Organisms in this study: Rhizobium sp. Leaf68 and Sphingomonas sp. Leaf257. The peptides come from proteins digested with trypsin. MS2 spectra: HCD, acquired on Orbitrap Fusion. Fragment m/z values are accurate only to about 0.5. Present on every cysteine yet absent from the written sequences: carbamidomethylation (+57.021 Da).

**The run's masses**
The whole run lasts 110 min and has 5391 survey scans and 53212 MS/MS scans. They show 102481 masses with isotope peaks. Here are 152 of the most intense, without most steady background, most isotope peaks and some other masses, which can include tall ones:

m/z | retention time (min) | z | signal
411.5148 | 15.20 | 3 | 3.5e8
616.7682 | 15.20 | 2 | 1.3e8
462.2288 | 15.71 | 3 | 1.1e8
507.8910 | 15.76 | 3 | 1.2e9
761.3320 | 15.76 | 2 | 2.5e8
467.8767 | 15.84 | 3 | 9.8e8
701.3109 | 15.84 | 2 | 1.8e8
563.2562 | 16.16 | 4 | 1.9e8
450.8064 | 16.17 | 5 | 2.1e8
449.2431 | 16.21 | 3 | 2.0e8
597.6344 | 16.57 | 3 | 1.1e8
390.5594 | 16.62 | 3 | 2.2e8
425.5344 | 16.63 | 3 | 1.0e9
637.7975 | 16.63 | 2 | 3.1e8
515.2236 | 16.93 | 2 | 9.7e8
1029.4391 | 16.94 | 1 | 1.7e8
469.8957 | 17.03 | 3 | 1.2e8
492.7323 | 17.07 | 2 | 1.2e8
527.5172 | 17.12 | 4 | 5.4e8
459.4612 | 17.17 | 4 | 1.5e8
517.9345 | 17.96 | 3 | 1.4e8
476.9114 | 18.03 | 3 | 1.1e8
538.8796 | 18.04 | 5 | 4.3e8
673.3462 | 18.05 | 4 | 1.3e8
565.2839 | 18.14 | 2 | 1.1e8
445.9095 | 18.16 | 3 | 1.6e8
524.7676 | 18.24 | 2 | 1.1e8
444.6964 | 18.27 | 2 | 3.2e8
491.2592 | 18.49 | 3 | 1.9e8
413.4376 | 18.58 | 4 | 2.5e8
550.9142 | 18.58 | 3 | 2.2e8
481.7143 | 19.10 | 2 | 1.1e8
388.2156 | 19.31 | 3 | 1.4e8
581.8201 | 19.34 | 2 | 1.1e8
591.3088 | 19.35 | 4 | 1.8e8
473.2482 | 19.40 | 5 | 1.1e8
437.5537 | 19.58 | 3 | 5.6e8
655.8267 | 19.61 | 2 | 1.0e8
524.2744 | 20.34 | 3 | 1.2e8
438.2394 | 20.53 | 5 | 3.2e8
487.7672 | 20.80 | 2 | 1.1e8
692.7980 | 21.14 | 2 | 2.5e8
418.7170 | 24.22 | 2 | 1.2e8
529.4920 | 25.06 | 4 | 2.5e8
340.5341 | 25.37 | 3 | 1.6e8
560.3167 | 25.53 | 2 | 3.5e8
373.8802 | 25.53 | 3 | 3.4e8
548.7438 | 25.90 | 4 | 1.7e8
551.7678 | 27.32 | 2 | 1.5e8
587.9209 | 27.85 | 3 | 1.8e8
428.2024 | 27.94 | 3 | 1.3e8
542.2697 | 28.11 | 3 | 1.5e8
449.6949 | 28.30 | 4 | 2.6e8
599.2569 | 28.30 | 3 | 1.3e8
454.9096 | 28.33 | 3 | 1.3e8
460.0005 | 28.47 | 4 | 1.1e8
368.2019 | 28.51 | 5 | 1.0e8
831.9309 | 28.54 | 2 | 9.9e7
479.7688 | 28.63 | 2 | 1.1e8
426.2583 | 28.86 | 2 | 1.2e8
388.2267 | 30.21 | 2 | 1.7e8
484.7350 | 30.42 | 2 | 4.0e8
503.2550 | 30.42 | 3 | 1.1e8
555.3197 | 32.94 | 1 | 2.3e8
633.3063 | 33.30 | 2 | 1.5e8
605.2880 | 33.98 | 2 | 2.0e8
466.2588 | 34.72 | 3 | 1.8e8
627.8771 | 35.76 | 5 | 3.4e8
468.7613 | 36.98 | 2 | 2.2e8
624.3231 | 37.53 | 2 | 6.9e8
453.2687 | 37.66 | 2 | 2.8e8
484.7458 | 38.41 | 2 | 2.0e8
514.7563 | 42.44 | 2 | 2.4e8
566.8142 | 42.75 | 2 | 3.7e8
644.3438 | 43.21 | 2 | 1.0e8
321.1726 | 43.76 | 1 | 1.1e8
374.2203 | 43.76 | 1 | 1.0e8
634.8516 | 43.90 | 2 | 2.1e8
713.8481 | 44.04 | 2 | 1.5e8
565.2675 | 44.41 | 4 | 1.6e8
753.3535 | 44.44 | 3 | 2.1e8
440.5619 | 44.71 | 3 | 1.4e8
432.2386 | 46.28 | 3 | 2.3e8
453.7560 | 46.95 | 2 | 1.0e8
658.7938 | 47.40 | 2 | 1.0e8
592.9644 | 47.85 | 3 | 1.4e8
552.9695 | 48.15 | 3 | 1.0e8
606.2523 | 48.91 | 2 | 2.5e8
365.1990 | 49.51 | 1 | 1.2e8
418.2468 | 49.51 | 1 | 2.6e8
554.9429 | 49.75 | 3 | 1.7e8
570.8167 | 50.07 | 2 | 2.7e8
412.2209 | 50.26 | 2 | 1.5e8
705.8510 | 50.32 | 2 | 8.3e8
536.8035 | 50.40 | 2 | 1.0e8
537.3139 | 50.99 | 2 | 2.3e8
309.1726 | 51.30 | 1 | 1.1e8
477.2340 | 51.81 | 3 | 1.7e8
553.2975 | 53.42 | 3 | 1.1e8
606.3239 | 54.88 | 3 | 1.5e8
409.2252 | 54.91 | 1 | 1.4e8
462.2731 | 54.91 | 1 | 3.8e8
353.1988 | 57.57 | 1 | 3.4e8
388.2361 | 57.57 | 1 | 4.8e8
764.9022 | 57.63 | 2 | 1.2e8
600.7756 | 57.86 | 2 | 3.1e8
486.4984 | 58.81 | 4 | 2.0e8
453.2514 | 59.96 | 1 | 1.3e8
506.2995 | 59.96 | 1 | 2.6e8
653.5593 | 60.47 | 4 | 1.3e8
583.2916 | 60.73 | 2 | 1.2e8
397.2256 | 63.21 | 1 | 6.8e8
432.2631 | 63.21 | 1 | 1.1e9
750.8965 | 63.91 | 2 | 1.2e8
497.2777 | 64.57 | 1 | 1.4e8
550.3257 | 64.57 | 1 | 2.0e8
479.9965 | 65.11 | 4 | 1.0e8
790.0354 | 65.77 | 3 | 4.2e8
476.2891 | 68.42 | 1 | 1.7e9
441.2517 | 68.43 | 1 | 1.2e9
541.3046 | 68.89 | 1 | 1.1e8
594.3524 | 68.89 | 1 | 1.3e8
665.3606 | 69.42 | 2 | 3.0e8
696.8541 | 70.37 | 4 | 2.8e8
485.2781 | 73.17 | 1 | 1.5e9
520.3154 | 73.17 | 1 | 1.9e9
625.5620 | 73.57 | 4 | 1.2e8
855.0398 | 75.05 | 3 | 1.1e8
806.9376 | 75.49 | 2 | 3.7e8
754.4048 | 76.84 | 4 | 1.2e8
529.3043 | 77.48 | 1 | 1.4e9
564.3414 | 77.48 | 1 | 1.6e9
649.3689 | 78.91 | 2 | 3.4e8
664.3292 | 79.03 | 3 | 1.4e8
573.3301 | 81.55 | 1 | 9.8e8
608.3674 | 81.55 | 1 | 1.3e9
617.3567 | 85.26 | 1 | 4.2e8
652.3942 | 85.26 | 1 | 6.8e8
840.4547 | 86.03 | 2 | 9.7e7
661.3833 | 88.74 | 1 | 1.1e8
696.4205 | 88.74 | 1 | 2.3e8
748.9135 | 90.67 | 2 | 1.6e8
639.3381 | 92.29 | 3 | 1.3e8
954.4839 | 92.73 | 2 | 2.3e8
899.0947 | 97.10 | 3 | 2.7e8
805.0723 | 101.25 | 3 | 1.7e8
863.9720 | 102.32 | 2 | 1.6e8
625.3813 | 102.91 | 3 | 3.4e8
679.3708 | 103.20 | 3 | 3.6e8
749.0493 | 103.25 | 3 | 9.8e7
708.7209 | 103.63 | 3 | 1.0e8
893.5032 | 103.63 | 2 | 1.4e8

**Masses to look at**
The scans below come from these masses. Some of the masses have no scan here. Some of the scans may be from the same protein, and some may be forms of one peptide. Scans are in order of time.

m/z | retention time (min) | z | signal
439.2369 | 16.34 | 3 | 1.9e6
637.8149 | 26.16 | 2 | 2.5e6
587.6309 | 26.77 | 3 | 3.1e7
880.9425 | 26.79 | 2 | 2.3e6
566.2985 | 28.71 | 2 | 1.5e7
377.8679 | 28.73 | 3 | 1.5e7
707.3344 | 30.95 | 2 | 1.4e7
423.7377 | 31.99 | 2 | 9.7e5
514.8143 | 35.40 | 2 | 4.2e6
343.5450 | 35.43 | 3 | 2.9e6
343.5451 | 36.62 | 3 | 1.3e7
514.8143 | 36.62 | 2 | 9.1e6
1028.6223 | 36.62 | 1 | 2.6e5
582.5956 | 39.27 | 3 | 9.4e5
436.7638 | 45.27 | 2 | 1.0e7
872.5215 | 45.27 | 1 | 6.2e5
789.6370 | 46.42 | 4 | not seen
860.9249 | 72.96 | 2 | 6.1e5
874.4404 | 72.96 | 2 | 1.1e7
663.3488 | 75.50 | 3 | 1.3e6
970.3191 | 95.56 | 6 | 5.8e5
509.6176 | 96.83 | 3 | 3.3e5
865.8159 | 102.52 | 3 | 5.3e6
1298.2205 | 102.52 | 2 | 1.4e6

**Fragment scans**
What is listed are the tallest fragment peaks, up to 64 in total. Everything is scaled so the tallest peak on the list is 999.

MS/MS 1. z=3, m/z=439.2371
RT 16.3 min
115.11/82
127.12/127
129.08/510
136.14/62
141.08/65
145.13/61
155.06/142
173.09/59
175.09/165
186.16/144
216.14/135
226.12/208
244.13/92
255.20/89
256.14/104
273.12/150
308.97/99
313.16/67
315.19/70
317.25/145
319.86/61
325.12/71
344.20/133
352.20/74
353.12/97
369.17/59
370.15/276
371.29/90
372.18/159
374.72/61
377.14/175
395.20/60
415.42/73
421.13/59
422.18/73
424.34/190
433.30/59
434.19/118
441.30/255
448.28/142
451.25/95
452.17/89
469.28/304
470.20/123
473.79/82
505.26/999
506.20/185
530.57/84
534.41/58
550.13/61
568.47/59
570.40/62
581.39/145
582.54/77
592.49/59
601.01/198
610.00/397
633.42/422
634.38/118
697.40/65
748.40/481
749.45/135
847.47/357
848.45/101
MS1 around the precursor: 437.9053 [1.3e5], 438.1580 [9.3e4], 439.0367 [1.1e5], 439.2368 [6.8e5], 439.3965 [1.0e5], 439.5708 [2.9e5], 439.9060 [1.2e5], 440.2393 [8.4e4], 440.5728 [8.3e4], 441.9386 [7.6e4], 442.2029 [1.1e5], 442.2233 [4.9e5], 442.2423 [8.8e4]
Candidate sequences:
1. PGTNVVDKGATTR - 99%
From: DUF3035 domain-containing protein (N4G62_08705, A0ABU5LQ88, Sphingomonas sanguinis)
Fragment ions:
175.09,y(1)
377.14,y(3)
448.28,y(4)
505.26,y(5)
633.42,y(6)
317.25,y(6)^2+
748.40,y(7)
374.72,y(7)^2+
847.47,y(8)
424.34,y(8)^2+
473.79,y(9)^2+
581.39,y(11)^2+
610.00,y(12)^2+
155.06,b(2)
256.14,b(3)
370.15,b(4)
469.28,b(5)
601.01,y(12)-18^2+
352.20,b(4)-18
353.12,b(4)-17
451.25,b(5)-18
127.12,a(2)
371.29,b(4) M+1
506.20,y(5) M+1
634.38,y(6) M+1
749.45,y(7) M+1
848.45,y(8) M+1

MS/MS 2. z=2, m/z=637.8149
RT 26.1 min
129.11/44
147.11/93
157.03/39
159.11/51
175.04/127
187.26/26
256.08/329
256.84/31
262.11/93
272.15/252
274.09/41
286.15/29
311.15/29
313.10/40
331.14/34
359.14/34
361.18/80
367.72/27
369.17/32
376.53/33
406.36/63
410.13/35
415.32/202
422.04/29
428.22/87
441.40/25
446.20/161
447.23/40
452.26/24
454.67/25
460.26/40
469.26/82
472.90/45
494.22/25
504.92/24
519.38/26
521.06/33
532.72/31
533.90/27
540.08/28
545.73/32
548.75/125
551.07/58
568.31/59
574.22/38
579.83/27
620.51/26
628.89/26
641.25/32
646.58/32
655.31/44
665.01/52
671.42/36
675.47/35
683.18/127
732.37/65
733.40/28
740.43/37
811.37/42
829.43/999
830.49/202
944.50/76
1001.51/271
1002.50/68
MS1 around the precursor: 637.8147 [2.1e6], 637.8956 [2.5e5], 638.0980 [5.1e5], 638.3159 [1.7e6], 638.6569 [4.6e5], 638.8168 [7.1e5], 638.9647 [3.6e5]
Candidate sequences:
1. SSVGDPGTNVVDK - 99%
From: DUF3035 domain-containing protein (N4G62_08705, A0ABU5LQ88, Sphingomonas sanguinis)
Fragment ions:
262.11,y(2)
361.18,y(3)
460.26,y(4)
574.22,y(5)
675.47,y(6)
732.37,y(7)
829.43,y(8)
415.32,y(8)^2+
944.50,y(9)
1001.51,y(10)
175.04,b(2)
274.09,b(3)
331.14,b(4)
446.20,b(5)
129.11,y(1)-18
811.37,y(8)-18
157.03,b(2)-18
256.08,b(3)-18
313.10,b(4)-18
428.22,b(5)-18
683.18,b(8)-18
147.11,y(1) or a(2)
447.23,b(5) M+1
733.40,y(7) M+1
830.49,y(8) M+1
1002.50,y(10) M+1

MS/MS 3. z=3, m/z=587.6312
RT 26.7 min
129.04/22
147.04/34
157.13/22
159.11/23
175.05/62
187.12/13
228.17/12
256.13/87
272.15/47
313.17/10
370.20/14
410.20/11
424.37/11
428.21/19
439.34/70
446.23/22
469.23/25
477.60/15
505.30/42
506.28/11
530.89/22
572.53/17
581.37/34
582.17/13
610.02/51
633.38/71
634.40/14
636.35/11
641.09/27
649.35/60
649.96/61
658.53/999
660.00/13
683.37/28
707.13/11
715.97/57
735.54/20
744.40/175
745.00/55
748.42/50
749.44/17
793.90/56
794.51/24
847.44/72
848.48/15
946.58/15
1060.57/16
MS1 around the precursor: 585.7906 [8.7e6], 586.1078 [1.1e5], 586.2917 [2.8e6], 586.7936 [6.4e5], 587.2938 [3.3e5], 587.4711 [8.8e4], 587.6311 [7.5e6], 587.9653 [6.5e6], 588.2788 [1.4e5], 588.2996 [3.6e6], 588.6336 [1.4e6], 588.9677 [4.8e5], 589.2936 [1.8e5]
Relative to scan 1, the neutral mass is about 445.18 Da heavier. Shared peaks include scan 1's y(5), y(6), y(7), y(8), y(11)^2+ and y(12)^2+.
Candidate sequences:
1. SSVGDPGTNVVDKGATTR - 99%
From: DUF3035 domain-containing protein (N4G62_08705, A0ABU5LQ88, Sphingomonas sanguinis)
Fragment ions:
505.30,y(5)
633.38,y(6)
748.42,y(7)
847.44,y(8)
946.58,y(9)
1060.57,y(10)
530.89,y(10)^2+
581.37,y(11)^2+
610.02,y(12)^2+
658.53,y(13)^2+
715.97,y(14)^2+
744.40,y(15)^2+
446.23,b(5)
256.13,b(3)-18
683.37,b(8)-18
147.04,a(2)
506.28,y(5) M+1
634.40,y(6) M+1
749.44,y(7) M+1
848.48,y(8) M+1

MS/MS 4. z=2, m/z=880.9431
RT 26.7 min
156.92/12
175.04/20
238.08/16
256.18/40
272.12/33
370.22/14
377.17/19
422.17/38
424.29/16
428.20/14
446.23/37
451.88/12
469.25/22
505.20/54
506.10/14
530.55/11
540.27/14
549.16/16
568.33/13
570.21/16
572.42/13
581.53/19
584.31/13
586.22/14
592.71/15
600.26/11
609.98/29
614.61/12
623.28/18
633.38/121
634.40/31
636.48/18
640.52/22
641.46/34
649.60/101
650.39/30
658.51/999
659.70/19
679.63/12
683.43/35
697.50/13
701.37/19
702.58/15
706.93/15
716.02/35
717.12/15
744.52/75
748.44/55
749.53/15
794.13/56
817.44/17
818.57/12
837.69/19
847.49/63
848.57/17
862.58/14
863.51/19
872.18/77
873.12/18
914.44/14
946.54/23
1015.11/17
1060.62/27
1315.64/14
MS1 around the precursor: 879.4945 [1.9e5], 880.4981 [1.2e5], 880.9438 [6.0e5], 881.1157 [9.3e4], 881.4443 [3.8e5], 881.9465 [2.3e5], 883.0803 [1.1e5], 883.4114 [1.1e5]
Same neutral mass as scan 3, in a different charge state and at about the same time. The peaks in common include that scan's y(7), y(8), y(9), y(10), y(12)^2+, y(13)^2+, y(14)^2+ and y(15)^2+.
Candidate sequences:
1. SSVGDPGTNVVDKGATTR - 99%
From: DUF3035 domain-containing protein (N4G62_08705, A0ABU5LQ88, Sphingomonas sanguinis)
Fragment ions:
505.20,y(5)
633.38,y(6)
748.44,y(7)
847.49,y(8)
946.54,y(9)
1060.62,y(10)
609.98,y(12)^2+
658.51,y(13)^2+
716.02,y(14)^2+
744.52,y(15)^2+
446.23,b(5)
649.60,y(13)-18^2+
256.18,b(3)-18
683.43,b(8)-18
872.18,p-18^2+
506.10,y(5) M+1
634.40,y(6) M+1
749.53,y(7) M+1
848.57,y(8) M+1

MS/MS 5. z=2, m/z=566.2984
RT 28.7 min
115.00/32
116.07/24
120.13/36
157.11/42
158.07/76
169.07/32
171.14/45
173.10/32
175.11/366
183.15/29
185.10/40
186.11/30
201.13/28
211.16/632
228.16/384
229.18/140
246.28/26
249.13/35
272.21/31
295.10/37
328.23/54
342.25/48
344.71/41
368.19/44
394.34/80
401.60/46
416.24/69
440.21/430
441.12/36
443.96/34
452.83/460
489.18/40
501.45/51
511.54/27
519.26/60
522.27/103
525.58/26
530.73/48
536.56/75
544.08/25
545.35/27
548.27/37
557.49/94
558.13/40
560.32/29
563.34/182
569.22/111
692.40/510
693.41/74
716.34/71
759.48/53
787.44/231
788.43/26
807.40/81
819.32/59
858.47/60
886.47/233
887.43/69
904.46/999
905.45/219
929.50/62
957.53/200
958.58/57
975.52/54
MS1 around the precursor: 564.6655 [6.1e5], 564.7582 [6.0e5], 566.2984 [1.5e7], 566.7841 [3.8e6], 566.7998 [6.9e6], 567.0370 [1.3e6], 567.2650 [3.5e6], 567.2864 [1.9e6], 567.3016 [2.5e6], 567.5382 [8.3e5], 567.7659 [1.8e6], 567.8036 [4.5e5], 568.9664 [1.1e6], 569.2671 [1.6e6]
Candidate sequences:
1. ARPDEFAVAR - 99%
From: DUF3035 domain-containing protein (N4G62_08705, A0ABU5LQ88, Sphingomonas sanguinis)
Fragment ions:
175.11,y(1)
246.28,y(2)
416.24,y(4)
563.34,y(5)
692.40,y(6)
807.40,y(7)
904.46,y(8)
452.83,y(8)^2+
228.16,b(2)
440.21,b(4)
569.22,b(5)
716.34,b(6)
787.44,b(7)
886.47,b(8)
957.53,b(9)
157.11,y(1)-18
158.07,y(1)-17
328.23,y(3)-17
545.35,y(5)-18
211.16,b(2)-17
858.47,a(8)
929.50,a(9)
522.27,y(9)-18^2+ or y(9)-17^2+
557.49,p-18^2+
120.13,F immonium
441.12,b(4) M+1
693.41,y(6) M+1
788.43,b(7) M+1
905.45,y(8) M+1
958.58,b(9) M+1

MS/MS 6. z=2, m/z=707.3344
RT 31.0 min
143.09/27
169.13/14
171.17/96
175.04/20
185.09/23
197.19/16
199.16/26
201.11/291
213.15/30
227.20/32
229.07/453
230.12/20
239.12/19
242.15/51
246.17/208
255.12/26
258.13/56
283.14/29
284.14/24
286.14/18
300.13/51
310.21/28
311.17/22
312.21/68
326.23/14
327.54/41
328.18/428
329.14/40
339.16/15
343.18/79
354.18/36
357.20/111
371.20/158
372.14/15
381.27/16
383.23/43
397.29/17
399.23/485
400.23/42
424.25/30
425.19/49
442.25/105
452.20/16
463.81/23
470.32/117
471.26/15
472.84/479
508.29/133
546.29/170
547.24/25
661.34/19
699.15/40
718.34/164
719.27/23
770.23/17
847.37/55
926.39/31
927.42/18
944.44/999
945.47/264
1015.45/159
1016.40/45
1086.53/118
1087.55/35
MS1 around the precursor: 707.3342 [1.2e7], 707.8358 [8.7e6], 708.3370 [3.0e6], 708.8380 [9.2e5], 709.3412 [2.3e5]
Candidate sequences:
1. DIVAAPEGDGQDAR - 99%
From: DUF3035 domain-containing protein (N4G62_08705, A0ABU5LQ88, Sphingomonas sanguinis)
Fragment ions:
246.17,y(2)
546.29,y(5)
661.34,y(6)
718.34,y(7)
847.37,y(8)
424.25,y(8)^2+
944.44,y(9)
472.84,y(9)^2+
1015.45,y(10)
508.29,y(10)^2+
1086.53,y(11)
229.07,b(2)
328.18,b(3)
399.23,b(4)
470.32,b(5)
343.18,y(3)-18
926.39,y(9)-18
310.21,b(3)-18
381.27,b(4)-18
201.11,a(2)
300.13,a(3)
371.20,a(4)
442.25,a(5)
400.23,b(4) M+1
547.24,y(5) M+1
719.27,y(7) M+1
945.47,y(9) M+1
1016.40,y(10) M+1
1087.55,y(11) M+1

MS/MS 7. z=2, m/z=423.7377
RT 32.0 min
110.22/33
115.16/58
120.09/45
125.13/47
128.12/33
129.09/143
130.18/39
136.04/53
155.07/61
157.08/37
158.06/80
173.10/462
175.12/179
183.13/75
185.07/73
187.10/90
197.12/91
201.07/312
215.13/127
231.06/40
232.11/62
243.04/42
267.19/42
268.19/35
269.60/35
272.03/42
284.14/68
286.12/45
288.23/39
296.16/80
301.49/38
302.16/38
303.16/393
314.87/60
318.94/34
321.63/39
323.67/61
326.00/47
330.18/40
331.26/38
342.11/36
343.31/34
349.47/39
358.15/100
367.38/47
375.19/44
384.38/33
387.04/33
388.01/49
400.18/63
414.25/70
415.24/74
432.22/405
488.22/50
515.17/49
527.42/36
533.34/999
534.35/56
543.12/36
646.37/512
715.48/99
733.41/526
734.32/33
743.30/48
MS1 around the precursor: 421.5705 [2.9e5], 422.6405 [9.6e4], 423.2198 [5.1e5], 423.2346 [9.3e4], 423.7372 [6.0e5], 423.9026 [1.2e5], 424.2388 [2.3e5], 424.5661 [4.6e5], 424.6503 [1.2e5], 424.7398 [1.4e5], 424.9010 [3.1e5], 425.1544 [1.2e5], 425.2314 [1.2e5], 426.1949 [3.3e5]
Candidate sequences:
1. LSLTEAGR - 98%
From: MarR family transcriptional regulator (HKX05_13295, A0A7Y7QVS1, Sphingomonas sanguinis)
Fragment ions:
175.12,y(1)
232.11,y(2)
303.16,y(3)
432.22,y(4)
533.34,y(5)
646.37,y(6)
733.41,y(7)
201.07,b(2)
157.08,y(1)-18
158.06,y(1)-17
215.13,y(2)-17
414.25,y(4)-18
358.15,y(7)-18^2+
183.13,b(2)-18
296.16,b(3)-18
173.10,a(2)
534.35,y(5) M+1
734.32,y(7) M+1

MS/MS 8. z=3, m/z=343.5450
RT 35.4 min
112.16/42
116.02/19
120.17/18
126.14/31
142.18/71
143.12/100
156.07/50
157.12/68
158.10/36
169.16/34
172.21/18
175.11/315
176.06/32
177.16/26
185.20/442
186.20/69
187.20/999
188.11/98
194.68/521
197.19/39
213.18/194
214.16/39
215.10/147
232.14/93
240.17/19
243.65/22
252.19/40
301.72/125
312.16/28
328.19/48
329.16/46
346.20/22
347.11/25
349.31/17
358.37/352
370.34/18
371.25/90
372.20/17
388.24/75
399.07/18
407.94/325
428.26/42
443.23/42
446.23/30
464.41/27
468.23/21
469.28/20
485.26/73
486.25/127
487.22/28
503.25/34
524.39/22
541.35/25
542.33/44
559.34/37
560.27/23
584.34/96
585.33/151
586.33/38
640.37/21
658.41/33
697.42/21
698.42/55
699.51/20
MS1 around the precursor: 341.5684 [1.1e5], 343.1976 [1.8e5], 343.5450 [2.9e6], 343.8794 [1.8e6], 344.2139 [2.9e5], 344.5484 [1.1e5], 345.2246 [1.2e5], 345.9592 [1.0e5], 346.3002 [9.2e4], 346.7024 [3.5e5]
Candidate sequences:
1. TLVLVDGRR - 99%
From: TonB-dependent receptor (HKX05_12680, A0A7Y7QXS6, Sphingomonas sanguinis)
Fragment ions:
175.11,y(1)
388.24,y(3)
194.68,y(3)^2+
503.25,y(4)
252.19,y(4)^2+
301.72,y(5)^2+
358.37,y(6)^2+
407.94,y(7)^2+
464.41,y(8)^2+
215.10,b(2)
698.42,b(7)
371.25,y(3)-17
486.25,y(4)-17
584.34,y(5)-18
585.33,y(5)-17
187.20,a(2)
372.20,y(3)-17 M+1
487.22,y(4)-17 M+1
586.33,y(5)-17 M+1
699.51,b(7) M+1

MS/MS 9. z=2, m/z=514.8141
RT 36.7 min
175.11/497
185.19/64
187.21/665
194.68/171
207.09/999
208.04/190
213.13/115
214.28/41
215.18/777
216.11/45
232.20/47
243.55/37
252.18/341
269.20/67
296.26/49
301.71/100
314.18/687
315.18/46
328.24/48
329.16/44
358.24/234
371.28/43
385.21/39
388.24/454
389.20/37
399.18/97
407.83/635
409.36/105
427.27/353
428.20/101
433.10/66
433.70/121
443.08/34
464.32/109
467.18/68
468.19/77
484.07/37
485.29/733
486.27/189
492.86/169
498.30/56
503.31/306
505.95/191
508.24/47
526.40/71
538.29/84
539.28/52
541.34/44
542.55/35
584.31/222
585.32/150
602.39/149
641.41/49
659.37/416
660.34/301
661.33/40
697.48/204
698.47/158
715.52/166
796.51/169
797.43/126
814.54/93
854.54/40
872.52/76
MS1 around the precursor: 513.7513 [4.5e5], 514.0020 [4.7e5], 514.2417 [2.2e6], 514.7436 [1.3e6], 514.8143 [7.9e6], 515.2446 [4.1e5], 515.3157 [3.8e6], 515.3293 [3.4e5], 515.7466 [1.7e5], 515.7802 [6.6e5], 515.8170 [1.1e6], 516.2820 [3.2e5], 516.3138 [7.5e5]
Same neutral mass as scan 8, at another charge. Shared peaks include scan 8's y(1), y(3), y(4), y(4)^2+, y(5)^2+, y(6)^2+, y(7)^2+ and y(8)^2+.
Candidate sequences:
1. TLVLVDGRR - 99%
From: TonB-dependent receptor (HKX05_12680, A0A7Y7QXS6, Sphingomonas sanguinis)
Fragment ions:
175.11,y(1)
388.24,y(3)
503.31,y(4)
252.18,y(4)^2+
602.39,y(5)
301.71,y(5)^2+
715.52,y(6)
358.24,y(6)^2+
814.54,y(7)
407.83,y(7)^2+
464.32,y(8)^2+
215.18,b(2)
314.18,b(3)
427.27,b(4)
526.40,b(5)
641.41,b(6)
854.54,b(8)
371.28,y(3)-17
584.31,y(5)-18
697.48,y(6)-18
796.51,y(7)-18
296.26,b(3)-18
409.36,b(4)-18
187.21,a(2)
505.95,p-18^2+
389.20,y(3) M+1
428.20,b(4) M+1

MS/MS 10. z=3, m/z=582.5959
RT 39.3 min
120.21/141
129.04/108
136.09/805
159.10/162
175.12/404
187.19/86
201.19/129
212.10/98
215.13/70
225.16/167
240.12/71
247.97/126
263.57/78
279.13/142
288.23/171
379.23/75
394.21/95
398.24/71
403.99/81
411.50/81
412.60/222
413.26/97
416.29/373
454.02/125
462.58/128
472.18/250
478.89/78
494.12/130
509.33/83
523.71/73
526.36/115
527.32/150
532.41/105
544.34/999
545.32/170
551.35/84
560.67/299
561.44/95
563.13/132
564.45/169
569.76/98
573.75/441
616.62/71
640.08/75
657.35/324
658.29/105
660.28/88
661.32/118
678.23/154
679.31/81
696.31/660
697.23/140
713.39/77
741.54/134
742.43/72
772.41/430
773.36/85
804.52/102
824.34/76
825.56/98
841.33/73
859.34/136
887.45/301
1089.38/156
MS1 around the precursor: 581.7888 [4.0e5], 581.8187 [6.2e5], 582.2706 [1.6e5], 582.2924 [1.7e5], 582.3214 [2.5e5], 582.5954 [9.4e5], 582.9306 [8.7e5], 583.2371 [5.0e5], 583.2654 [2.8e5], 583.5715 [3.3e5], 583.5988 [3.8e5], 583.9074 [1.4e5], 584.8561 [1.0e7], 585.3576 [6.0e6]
Candidate sequences:
1. HSPGDSDYDDIQQIR - 99%
From: histidine kinase (SB4_00230, A0A147J471, Sphingomonas sanguinis)
Fragment ions:
175.12,y(1)
288.23,y(2)
416.29,y(3)
544.34,y(4)
657.35,y(5)
772.41,y(6)
887.45,y(7)
225.16,b(2)
379.23,b(4)
494.12,b(5)
696.31,b(7)
859.34,b(8)
1089.38,b(10)
398.24,y(3)-18
527.32,y(4)-17
678.23,b(7)-18
841.33,b(8)-18
478.89,b(9)-18^2+
136.09,Y immonium
658.29,y(5) M+1
679.31,b(7)-18 M+1
697.23,b(7) M+1
773.36,y(6) M+1

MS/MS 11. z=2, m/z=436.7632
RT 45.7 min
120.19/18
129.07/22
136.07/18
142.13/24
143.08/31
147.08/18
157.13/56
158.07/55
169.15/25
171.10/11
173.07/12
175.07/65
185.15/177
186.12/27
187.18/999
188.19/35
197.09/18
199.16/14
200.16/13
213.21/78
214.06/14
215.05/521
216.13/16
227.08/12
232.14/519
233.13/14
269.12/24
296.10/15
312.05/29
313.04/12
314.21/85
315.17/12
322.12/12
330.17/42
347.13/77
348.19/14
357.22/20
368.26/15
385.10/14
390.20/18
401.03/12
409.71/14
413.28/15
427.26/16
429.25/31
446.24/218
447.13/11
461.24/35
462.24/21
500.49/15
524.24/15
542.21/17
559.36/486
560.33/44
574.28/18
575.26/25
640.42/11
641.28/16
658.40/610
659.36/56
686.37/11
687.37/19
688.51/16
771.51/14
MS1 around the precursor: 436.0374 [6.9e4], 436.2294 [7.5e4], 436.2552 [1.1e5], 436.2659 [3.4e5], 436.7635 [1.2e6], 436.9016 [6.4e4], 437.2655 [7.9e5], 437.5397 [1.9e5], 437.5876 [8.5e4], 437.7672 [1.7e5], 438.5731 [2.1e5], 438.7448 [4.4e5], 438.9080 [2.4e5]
Against scan 8, the neutral mass is about 156.10 Da lighter. The peaks in common include that scan's b(2) and y(1). Shifted by that mass: scan 8's y(3) to 232.14 (y(2) here), y(4) to 347.13 (y(3) here).
Candidate sequences:
1. TLVLVDGR - 99%
From: TonB-dependent receptor (HKX05_12680, A0A7Y7QXS6, Sphingomonas sanguinis)
Fragment ions:
175.07,y(1)
232.14,y(2)
347.13,y(3)
446.24,y(4)
559.36,y(5)
658.40,y(6)
215.05,b(2)
314.21,b(3)
157.13,y(1)-18
330.17,y(3)-17
429.25,y(4)-17
187.18,a(2)
447.13,y(4) M+1
560.33,y(5) M+1
659.36,y(6) M+1

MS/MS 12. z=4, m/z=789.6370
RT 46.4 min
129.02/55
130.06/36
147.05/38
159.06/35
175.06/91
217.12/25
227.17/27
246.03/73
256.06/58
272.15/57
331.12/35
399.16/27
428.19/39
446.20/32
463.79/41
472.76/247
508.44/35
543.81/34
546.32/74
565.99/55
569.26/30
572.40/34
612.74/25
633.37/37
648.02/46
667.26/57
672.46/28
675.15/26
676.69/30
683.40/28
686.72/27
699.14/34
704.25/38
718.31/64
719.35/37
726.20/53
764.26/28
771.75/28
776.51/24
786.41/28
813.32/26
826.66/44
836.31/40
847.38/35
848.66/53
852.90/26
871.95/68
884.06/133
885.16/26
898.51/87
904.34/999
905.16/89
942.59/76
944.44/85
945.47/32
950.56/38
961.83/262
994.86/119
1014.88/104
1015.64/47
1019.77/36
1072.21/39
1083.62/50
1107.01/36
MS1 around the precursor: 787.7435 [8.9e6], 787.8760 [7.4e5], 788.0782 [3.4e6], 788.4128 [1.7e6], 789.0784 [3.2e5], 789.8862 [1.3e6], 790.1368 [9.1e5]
Compared with scan 6, this peptide measures about 1741.86 Da heavier. Shared peaks include scan 6's y(5), y(7), y(8), y(9) and y(9)^2+.
Candidate sequences:
1. SSVGDPGTNVVDKGATTRDIVAAPEGDGQDAR - 99%
From: DUF3035 domain-containing protein (N4G62_08705, A0ABU5LQ88, Sphingomonas sanguinis)
Fragment ions:
546.32,y(5)
718.31,y(7)
847.38,y(8)
944.44,y(9)
472.76,y(9)^2+
950.56,y(19)^2+
1014.88,y(20)^2+
1072.21,y(21)^2+
904.34,y(27)^3+
961.83,y(29)^3+
446.20,b(5)
428.19,b(5)-18
147.05,a(2)
175.06,y(1) or b(2)
884.06,b(28)-18^3+ or b(28)-17^3+
898.51,y(27)-18^3+ or y(27)-17^3+
994.86,y(30)^3+ or b(31)^3+
719.35,y(7) M+1
945.47,y(9) M+1

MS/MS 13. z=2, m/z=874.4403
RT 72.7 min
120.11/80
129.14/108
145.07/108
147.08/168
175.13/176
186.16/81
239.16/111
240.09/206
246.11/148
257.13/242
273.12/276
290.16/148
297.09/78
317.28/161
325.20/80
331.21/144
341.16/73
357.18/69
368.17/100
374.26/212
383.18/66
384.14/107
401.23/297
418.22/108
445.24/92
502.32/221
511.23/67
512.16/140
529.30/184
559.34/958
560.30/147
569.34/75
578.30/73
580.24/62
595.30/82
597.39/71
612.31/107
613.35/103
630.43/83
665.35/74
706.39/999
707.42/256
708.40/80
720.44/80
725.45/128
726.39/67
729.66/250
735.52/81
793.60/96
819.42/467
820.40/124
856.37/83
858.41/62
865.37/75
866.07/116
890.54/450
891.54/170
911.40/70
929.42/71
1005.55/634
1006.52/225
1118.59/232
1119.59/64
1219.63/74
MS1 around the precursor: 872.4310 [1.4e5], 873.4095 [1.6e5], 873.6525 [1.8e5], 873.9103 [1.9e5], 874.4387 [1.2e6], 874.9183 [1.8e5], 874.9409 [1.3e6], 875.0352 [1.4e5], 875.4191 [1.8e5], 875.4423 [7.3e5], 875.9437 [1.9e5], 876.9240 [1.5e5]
Candidate sequences:
1. SGQQQTLDALFGGQAAR - 99%
From: a variant or close relative of DUF3035 domain-containing protein (N4G62_08705, A0ABU5LQ88, Sphingomonas sanguinis)
Fragment ions:
175.13,y(1)
246.11,y(2)
317.28,y(3)
445.24,y(4)
502.32,y(5)
559.34,y(6)
706.39,y(7)
819.42,y(8)
890.54,y(9)
1005.55,y(10)
1118.59,y(11)
1219.63,y(12)
145.07,b(2)
273.12,b(3)
401.23,b(4)
529.30,b(5)
630.43,b(6)
858.41,b(8)
929.42,b(9)
665.35,y(13)-18^2+
793.60,y(15)-18^2+
383.18,b(4)-18
384.14,b(4)-17
511.23,b(5)-18
512.16,b(5)-17
612.31,b(6)-18
725.45,b(7)-18
911.40,b(9)-18
120.11,F immonium
560.30,y(6) M+1
707.42,y(7) M+1
820.40,y(8) M+1
891.54,y(9) M+1
1006.52,y(10) M+1
1119.59,y(11) M+1

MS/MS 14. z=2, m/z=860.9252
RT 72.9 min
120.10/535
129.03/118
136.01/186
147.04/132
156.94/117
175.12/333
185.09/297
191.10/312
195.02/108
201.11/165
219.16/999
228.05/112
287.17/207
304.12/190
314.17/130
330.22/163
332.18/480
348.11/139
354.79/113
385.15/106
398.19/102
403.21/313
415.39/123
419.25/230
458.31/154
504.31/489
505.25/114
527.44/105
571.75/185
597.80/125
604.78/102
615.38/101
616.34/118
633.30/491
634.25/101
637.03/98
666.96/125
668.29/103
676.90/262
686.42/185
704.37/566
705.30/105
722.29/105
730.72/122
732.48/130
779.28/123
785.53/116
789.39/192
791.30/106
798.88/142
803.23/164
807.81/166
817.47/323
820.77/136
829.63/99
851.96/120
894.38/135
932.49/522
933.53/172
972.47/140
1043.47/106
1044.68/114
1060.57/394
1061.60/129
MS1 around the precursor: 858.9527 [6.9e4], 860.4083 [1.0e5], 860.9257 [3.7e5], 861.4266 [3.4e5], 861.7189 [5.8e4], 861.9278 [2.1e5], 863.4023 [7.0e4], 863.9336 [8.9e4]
Candidate sequences:
1. FAIAEEQDLAETVER - 99%
From: a variant or close relative of histidine kinase (SB4_00230, A0A147J471, Sphingomonas sanguinis)
Fragment ions:
175.12,y(1)
504.31,y(4)
633.30,y(5)
704.37,y(6)
817.47,y(7)
932.49,y(8)
1060.57,y(9)
219.16,b(2)
332.18,b(3)
789.39,b(7)
287.17,y(2)-17
616.34,y(5)-17
1043.47,y(9)-17
201.11,b(2)-18
314.17,b(3)-18
191.10,a(2)
304.12,y(2) or a(3)
385.15,b(4)-18 or y(3)-18
403.21,y(3) or b(4)
851.96,p-18^2+
505.25,y(4) M+1
634.25,y(5) M+1
705.30,y(6) M+1
933.53,y(8) M+1
1061.60,y(9) M+1

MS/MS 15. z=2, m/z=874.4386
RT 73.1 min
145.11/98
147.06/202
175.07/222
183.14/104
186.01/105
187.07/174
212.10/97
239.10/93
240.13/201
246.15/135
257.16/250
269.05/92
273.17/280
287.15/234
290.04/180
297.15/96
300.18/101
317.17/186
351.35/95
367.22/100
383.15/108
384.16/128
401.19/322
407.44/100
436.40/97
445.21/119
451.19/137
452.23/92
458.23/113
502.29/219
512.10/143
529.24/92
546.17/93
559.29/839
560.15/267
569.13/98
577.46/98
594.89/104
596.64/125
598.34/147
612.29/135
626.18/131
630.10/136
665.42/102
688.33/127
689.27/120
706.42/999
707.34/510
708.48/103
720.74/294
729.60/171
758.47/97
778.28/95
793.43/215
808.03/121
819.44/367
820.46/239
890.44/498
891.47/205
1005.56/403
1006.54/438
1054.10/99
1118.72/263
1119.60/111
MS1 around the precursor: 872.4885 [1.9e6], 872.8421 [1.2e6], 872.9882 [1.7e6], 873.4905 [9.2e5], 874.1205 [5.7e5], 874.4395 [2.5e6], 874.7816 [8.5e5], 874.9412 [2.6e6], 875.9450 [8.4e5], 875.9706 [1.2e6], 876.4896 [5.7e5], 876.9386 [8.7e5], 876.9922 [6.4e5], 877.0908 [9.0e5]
Same precursor as scan 13 and at about the same time. Shared peaks include that scan's y(4), y(5), y(6), y(7), y(8), y(9), y(10) and y(11).
Candidate sequences:
1. SGQQQTLDALFGGQAAR - 99%
From: a variant or close relative of DUF3035 domain-containing protein (N4G62_08705, A0ABU5LQ88, Sphingomonas sanguinis)
Fragment ions:
175.07,y(1)
246.15,y(2)
317.17,y(3)
445.21,y(4)
502.29,y(5)
559.29,y(6)
706.42,y(7)
819.44,y(8)
890.44,y(9)
1005.56,y(10)
1118.72,y(11)
145.11,b(2)
273.17,b(3)
401.19,b(4)
529.24,b(5)
300.18,y(3)-17
688.33,y(7)-18
383.15,b(4)-18
384.16,b(4)-17
612.29,b(6)-18
560.15,y(6) M+1
707.34,y(7) M+1
820.46,y(8) M+1
891.47,y(9) M+1
1119.60,y(11) M+1

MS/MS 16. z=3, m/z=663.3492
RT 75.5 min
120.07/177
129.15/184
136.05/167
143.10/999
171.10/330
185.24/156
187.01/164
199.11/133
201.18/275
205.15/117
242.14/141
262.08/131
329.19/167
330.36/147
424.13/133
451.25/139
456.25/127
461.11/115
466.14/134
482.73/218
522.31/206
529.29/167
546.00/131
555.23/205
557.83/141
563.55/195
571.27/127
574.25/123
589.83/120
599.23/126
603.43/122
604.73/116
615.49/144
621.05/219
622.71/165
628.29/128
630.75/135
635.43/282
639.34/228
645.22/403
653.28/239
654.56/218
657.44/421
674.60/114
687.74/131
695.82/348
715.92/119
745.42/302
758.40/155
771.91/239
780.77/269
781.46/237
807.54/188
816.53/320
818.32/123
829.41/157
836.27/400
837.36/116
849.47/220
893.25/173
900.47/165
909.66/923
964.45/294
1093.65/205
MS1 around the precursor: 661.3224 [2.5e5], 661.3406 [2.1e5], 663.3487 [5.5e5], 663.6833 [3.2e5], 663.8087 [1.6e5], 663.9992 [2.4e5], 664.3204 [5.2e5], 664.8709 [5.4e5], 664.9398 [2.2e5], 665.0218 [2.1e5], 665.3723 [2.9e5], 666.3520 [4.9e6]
Candidate sequences:
1. GLGEAAVLLSLKDNSEESR - 99%
From: histidine kinase (SB4_00230, A0A147J471, Sphingomonas sanguinis)
Fragment ions:
262.08,y(2)
836.27,y(7)
964.45,y(8)
482.73,y(8)^2+
639.34,y(11)^2+
695.82,y(12)^2+
745.42,y(13)^2+
780.77,y(14)^2+
816.53,y(15)^2+
909.66,y(17)^2+
171.10,b(2)
456.25,b(10)^2+
818.32,y(7)-18
143.10,a(2)
657.44,p-18^3+
837.36,y(7) M+1

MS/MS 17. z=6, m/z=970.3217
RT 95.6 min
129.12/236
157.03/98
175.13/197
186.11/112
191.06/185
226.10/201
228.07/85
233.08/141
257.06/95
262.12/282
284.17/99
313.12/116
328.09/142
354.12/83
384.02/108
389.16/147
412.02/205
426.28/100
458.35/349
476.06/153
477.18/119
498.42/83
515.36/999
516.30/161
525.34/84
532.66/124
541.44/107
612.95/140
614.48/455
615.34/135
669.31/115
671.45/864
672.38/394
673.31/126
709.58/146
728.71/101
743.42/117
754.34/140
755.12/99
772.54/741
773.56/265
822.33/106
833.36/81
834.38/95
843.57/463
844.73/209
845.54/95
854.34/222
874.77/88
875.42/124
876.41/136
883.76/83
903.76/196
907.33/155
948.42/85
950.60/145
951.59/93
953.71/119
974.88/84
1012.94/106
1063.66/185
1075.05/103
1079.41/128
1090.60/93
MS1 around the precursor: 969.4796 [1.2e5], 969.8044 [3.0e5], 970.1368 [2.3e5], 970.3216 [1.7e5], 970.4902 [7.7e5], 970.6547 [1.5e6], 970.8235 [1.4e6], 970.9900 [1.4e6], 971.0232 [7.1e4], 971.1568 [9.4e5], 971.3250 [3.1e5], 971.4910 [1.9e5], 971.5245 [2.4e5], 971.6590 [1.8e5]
Candidate sequences: no confident match

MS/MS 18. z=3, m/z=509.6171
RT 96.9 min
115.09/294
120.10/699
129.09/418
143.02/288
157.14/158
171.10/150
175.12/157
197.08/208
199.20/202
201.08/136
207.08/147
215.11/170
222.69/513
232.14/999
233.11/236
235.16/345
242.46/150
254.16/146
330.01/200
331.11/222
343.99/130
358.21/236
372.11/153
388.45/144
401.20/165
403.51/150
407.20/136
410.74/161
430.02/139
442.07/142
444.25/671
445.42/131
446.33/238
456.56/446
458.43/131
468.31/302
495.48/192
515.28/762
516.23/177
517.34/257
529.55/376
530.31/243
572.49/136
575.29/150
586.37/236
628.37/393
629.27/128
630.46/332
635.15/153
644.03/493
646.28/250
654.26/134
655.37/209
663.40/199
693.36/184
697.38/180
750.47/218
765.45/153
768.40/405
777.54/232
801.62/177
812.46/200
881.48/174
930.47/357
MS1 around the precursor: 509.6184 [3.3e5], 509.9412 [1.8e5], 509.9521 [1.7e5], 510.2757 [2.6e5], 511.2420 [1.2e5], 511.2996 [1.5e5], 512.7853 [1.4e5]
Candidate sequences:
1. LGTAGIMAALIAPDGR - 99%
From: histidine kinase (SB4_00230, A0A147J471, Sphingomonas sanguinis)
Fragment ions:
175.12,y(1)
232.14,y(2)
444.25,y(4)
222.69,y(4)^2+
515.28,y(5)
628.37,y(6)
812.46,y(8)
407.20,y(8)^2+
171.10,b(2)
358.21,b(8)^2+
157.14,y(1)-18
215.11,y(2)-17
254.16,b(3)-18
697.38,b(8)-18
768.40,b(9)-18
881.48,b(10)-18
445.42,y(4) M+1
516.23,y(5) M+1
629.27,y(6) M+1

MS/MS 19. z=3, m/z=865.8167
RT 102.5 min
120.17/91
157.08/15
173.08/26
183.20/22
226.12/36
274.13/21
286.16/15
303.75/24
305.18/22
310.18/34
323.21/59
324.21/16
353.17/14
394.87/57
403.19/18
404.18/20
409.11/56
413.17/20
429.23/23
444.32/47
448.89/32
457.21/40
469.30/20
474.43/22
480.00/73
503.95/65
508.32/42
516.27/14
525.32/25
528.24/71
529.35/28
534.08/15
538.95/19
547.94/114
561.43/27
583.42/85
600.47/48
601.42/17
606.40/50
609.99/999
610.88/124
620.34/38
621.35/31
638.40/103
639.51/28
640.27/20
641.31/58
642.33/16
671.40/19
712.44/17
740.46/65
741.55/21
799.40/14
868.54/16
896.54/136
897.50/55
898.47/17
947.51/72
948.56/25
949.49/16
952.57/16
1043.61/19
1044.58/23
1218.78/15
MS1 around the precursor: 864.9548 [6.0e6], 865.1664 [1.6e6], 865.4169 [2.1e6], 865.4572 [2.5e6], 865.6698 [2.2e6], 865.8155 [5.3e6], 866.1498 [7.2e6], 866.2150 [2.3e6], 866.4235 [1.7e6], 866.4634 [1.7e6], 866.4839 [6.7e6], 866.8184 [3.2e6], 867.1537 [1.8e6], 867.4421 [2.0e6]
Candidate sequences:
1. QPSLVIPPDFALVPPQPGAAPVQTR - 90%
From: DUF3035 domain-containing protein (N4G62_08705, A0ABU5LQ88, Sphingomonas sanguinis)
Fragment ions:
404.18,y(3)
600.47,y(5)
671.40,y(6)
896.54,y(9)
448.89,y(9)^2+
561.43,y(11)^2+
609.99,y(12)^2+
226.12,b(2)
525.32,b(5)
638.40,b(6)
947.51,b(9)
547.94,b(10)^2+
508.32,b(5)-17
620.34,b(6)-18
583.42,y(5)-17 or b(11)^2+
120.17,F immonium
601.42,y(5) M+1
639.51,b(6) M+1
897.50,y(9) M+1
948.56,b(9) M+1

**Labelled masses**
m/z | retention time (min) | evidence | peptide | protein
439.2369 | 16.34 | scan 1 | PGTNVVDKGATTR | DUF3035 domain-containing protein (A0ABU5LQ88)
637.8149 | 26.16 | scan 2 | SSVGDPGTNVVDK | DUF3035 domain-containing protein (A0ABU5LQ88)
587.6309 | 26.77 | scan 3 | SSVGDPGTNVVDKGATTR | DUF3035 domain-containing protein (A0ABU5LQ88)
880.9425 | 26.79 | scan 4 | SSVGDPGTNVVDKGATTR | DUF3035 domain-containing protein (A0ABU5LQ88)
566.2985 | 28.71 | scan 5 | ARPDEFAVAR | DUF3035 domain-containing protein (A0ABU5LQ88)
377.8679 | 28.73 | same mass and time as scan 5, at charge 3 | ARPDEFAVAR | DUF3035 domain-containing protein (A0ABU5LQ88)
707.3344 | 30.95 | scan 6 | DIVAAPEGDGQDAR | DUF3035 domain-containing protein (A0ABU5LQ88)
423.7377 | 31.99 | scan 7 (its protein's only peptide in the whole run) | LSLTEAGR | MarR family transcriptional regulator (A0A7Y7QVS1) (rests on one peptide)
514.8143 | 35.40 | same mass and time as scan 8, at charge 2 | TLVLVDGRR | TonB-dependent receptor (A0A7Y7QXS6)
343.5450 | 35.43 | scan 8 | TLVLVDGRR | TonB-dependent receptor (A0A7Y7QXS6)
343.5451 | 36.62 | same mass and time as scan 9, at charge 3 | TLVLVDGRR | TonB-dependent receptor (A0A7Y7QXS6)
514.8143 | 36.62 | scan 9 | TLVLVDGRR | TonB-dependent receptor (A0A7Y7QXS6)
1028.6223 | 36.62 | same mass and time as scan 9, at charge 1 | TLVLVDGRR | TonB-dependent receptor (A0A7Y7QXS6)
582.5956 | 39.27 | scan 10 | HSPGDSDYDDIQQIR | histidine kinase (A0A147J471)
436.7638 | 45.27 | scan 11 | TLVLVDGR | TonB-dependent receptor (A0A7Y7QXS6)
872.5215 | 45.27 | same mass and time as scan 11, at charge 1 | TLVLVDGR | TonB-dependent receptor (A0A7Y7QXS6)
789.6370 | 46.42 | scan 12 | SSVGDPGTNVVDKGATTRDIVAAPEGDGQDAR | DUF3035 domain-containing protein (A0ABU5LQ88)
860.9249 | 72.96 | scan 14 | FAIAEEQDLAETVER | a variant or close relative of histidine kinase (A0A147J471)
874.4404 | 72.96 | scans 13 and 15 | SGQQQTLDALFGGQAAR | a variant or close relative of DUF3035 domain-containing protein (A0ABU5LQ88)
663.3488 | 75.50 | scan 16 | GLGEAAVLLSLKDNSEESR | histidine kinase (A0A147J471)
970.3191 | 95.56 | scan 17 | no label | -
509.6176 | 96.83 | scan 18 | LGTAGIMAALIAPDGR | histidine kinase (A0A147J471)
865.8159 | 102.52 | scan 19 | QPSLVIPPDFALVPPQPGAAPVQTR | DUF3035 domain-containing protein (A0ABU5LQ88)
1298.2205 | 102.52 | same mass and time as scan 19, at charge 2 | QPSLVIPPDFALVPPQPGAAPVQTR | DUF3035 domain-containing protein (A0ABU5LQ88)

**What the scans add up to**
- Scans 1, 2, 3, 4, 5, 6, 12, 13, 15 and 19: 8 peptides of DUF3035 domain-containing protein (N4G62_08705, A0ABU5LQ88, Sphingomonas sanguinis) or of its close relatives.
- Scans 8, 9 and 11: 2 peptides of TonB-dependent receptor (HKX05_12680, A0A7Y7QXS6, Sphingomonas sanguinis). These scans cover residues 138-146 of its 1003 residues.
- Scans 10, 14, 16 and 18: 4 peptides of histidine kinase (SB4_00230, A0A147J471, Sphingomonas sanguinis) or of its close relatives.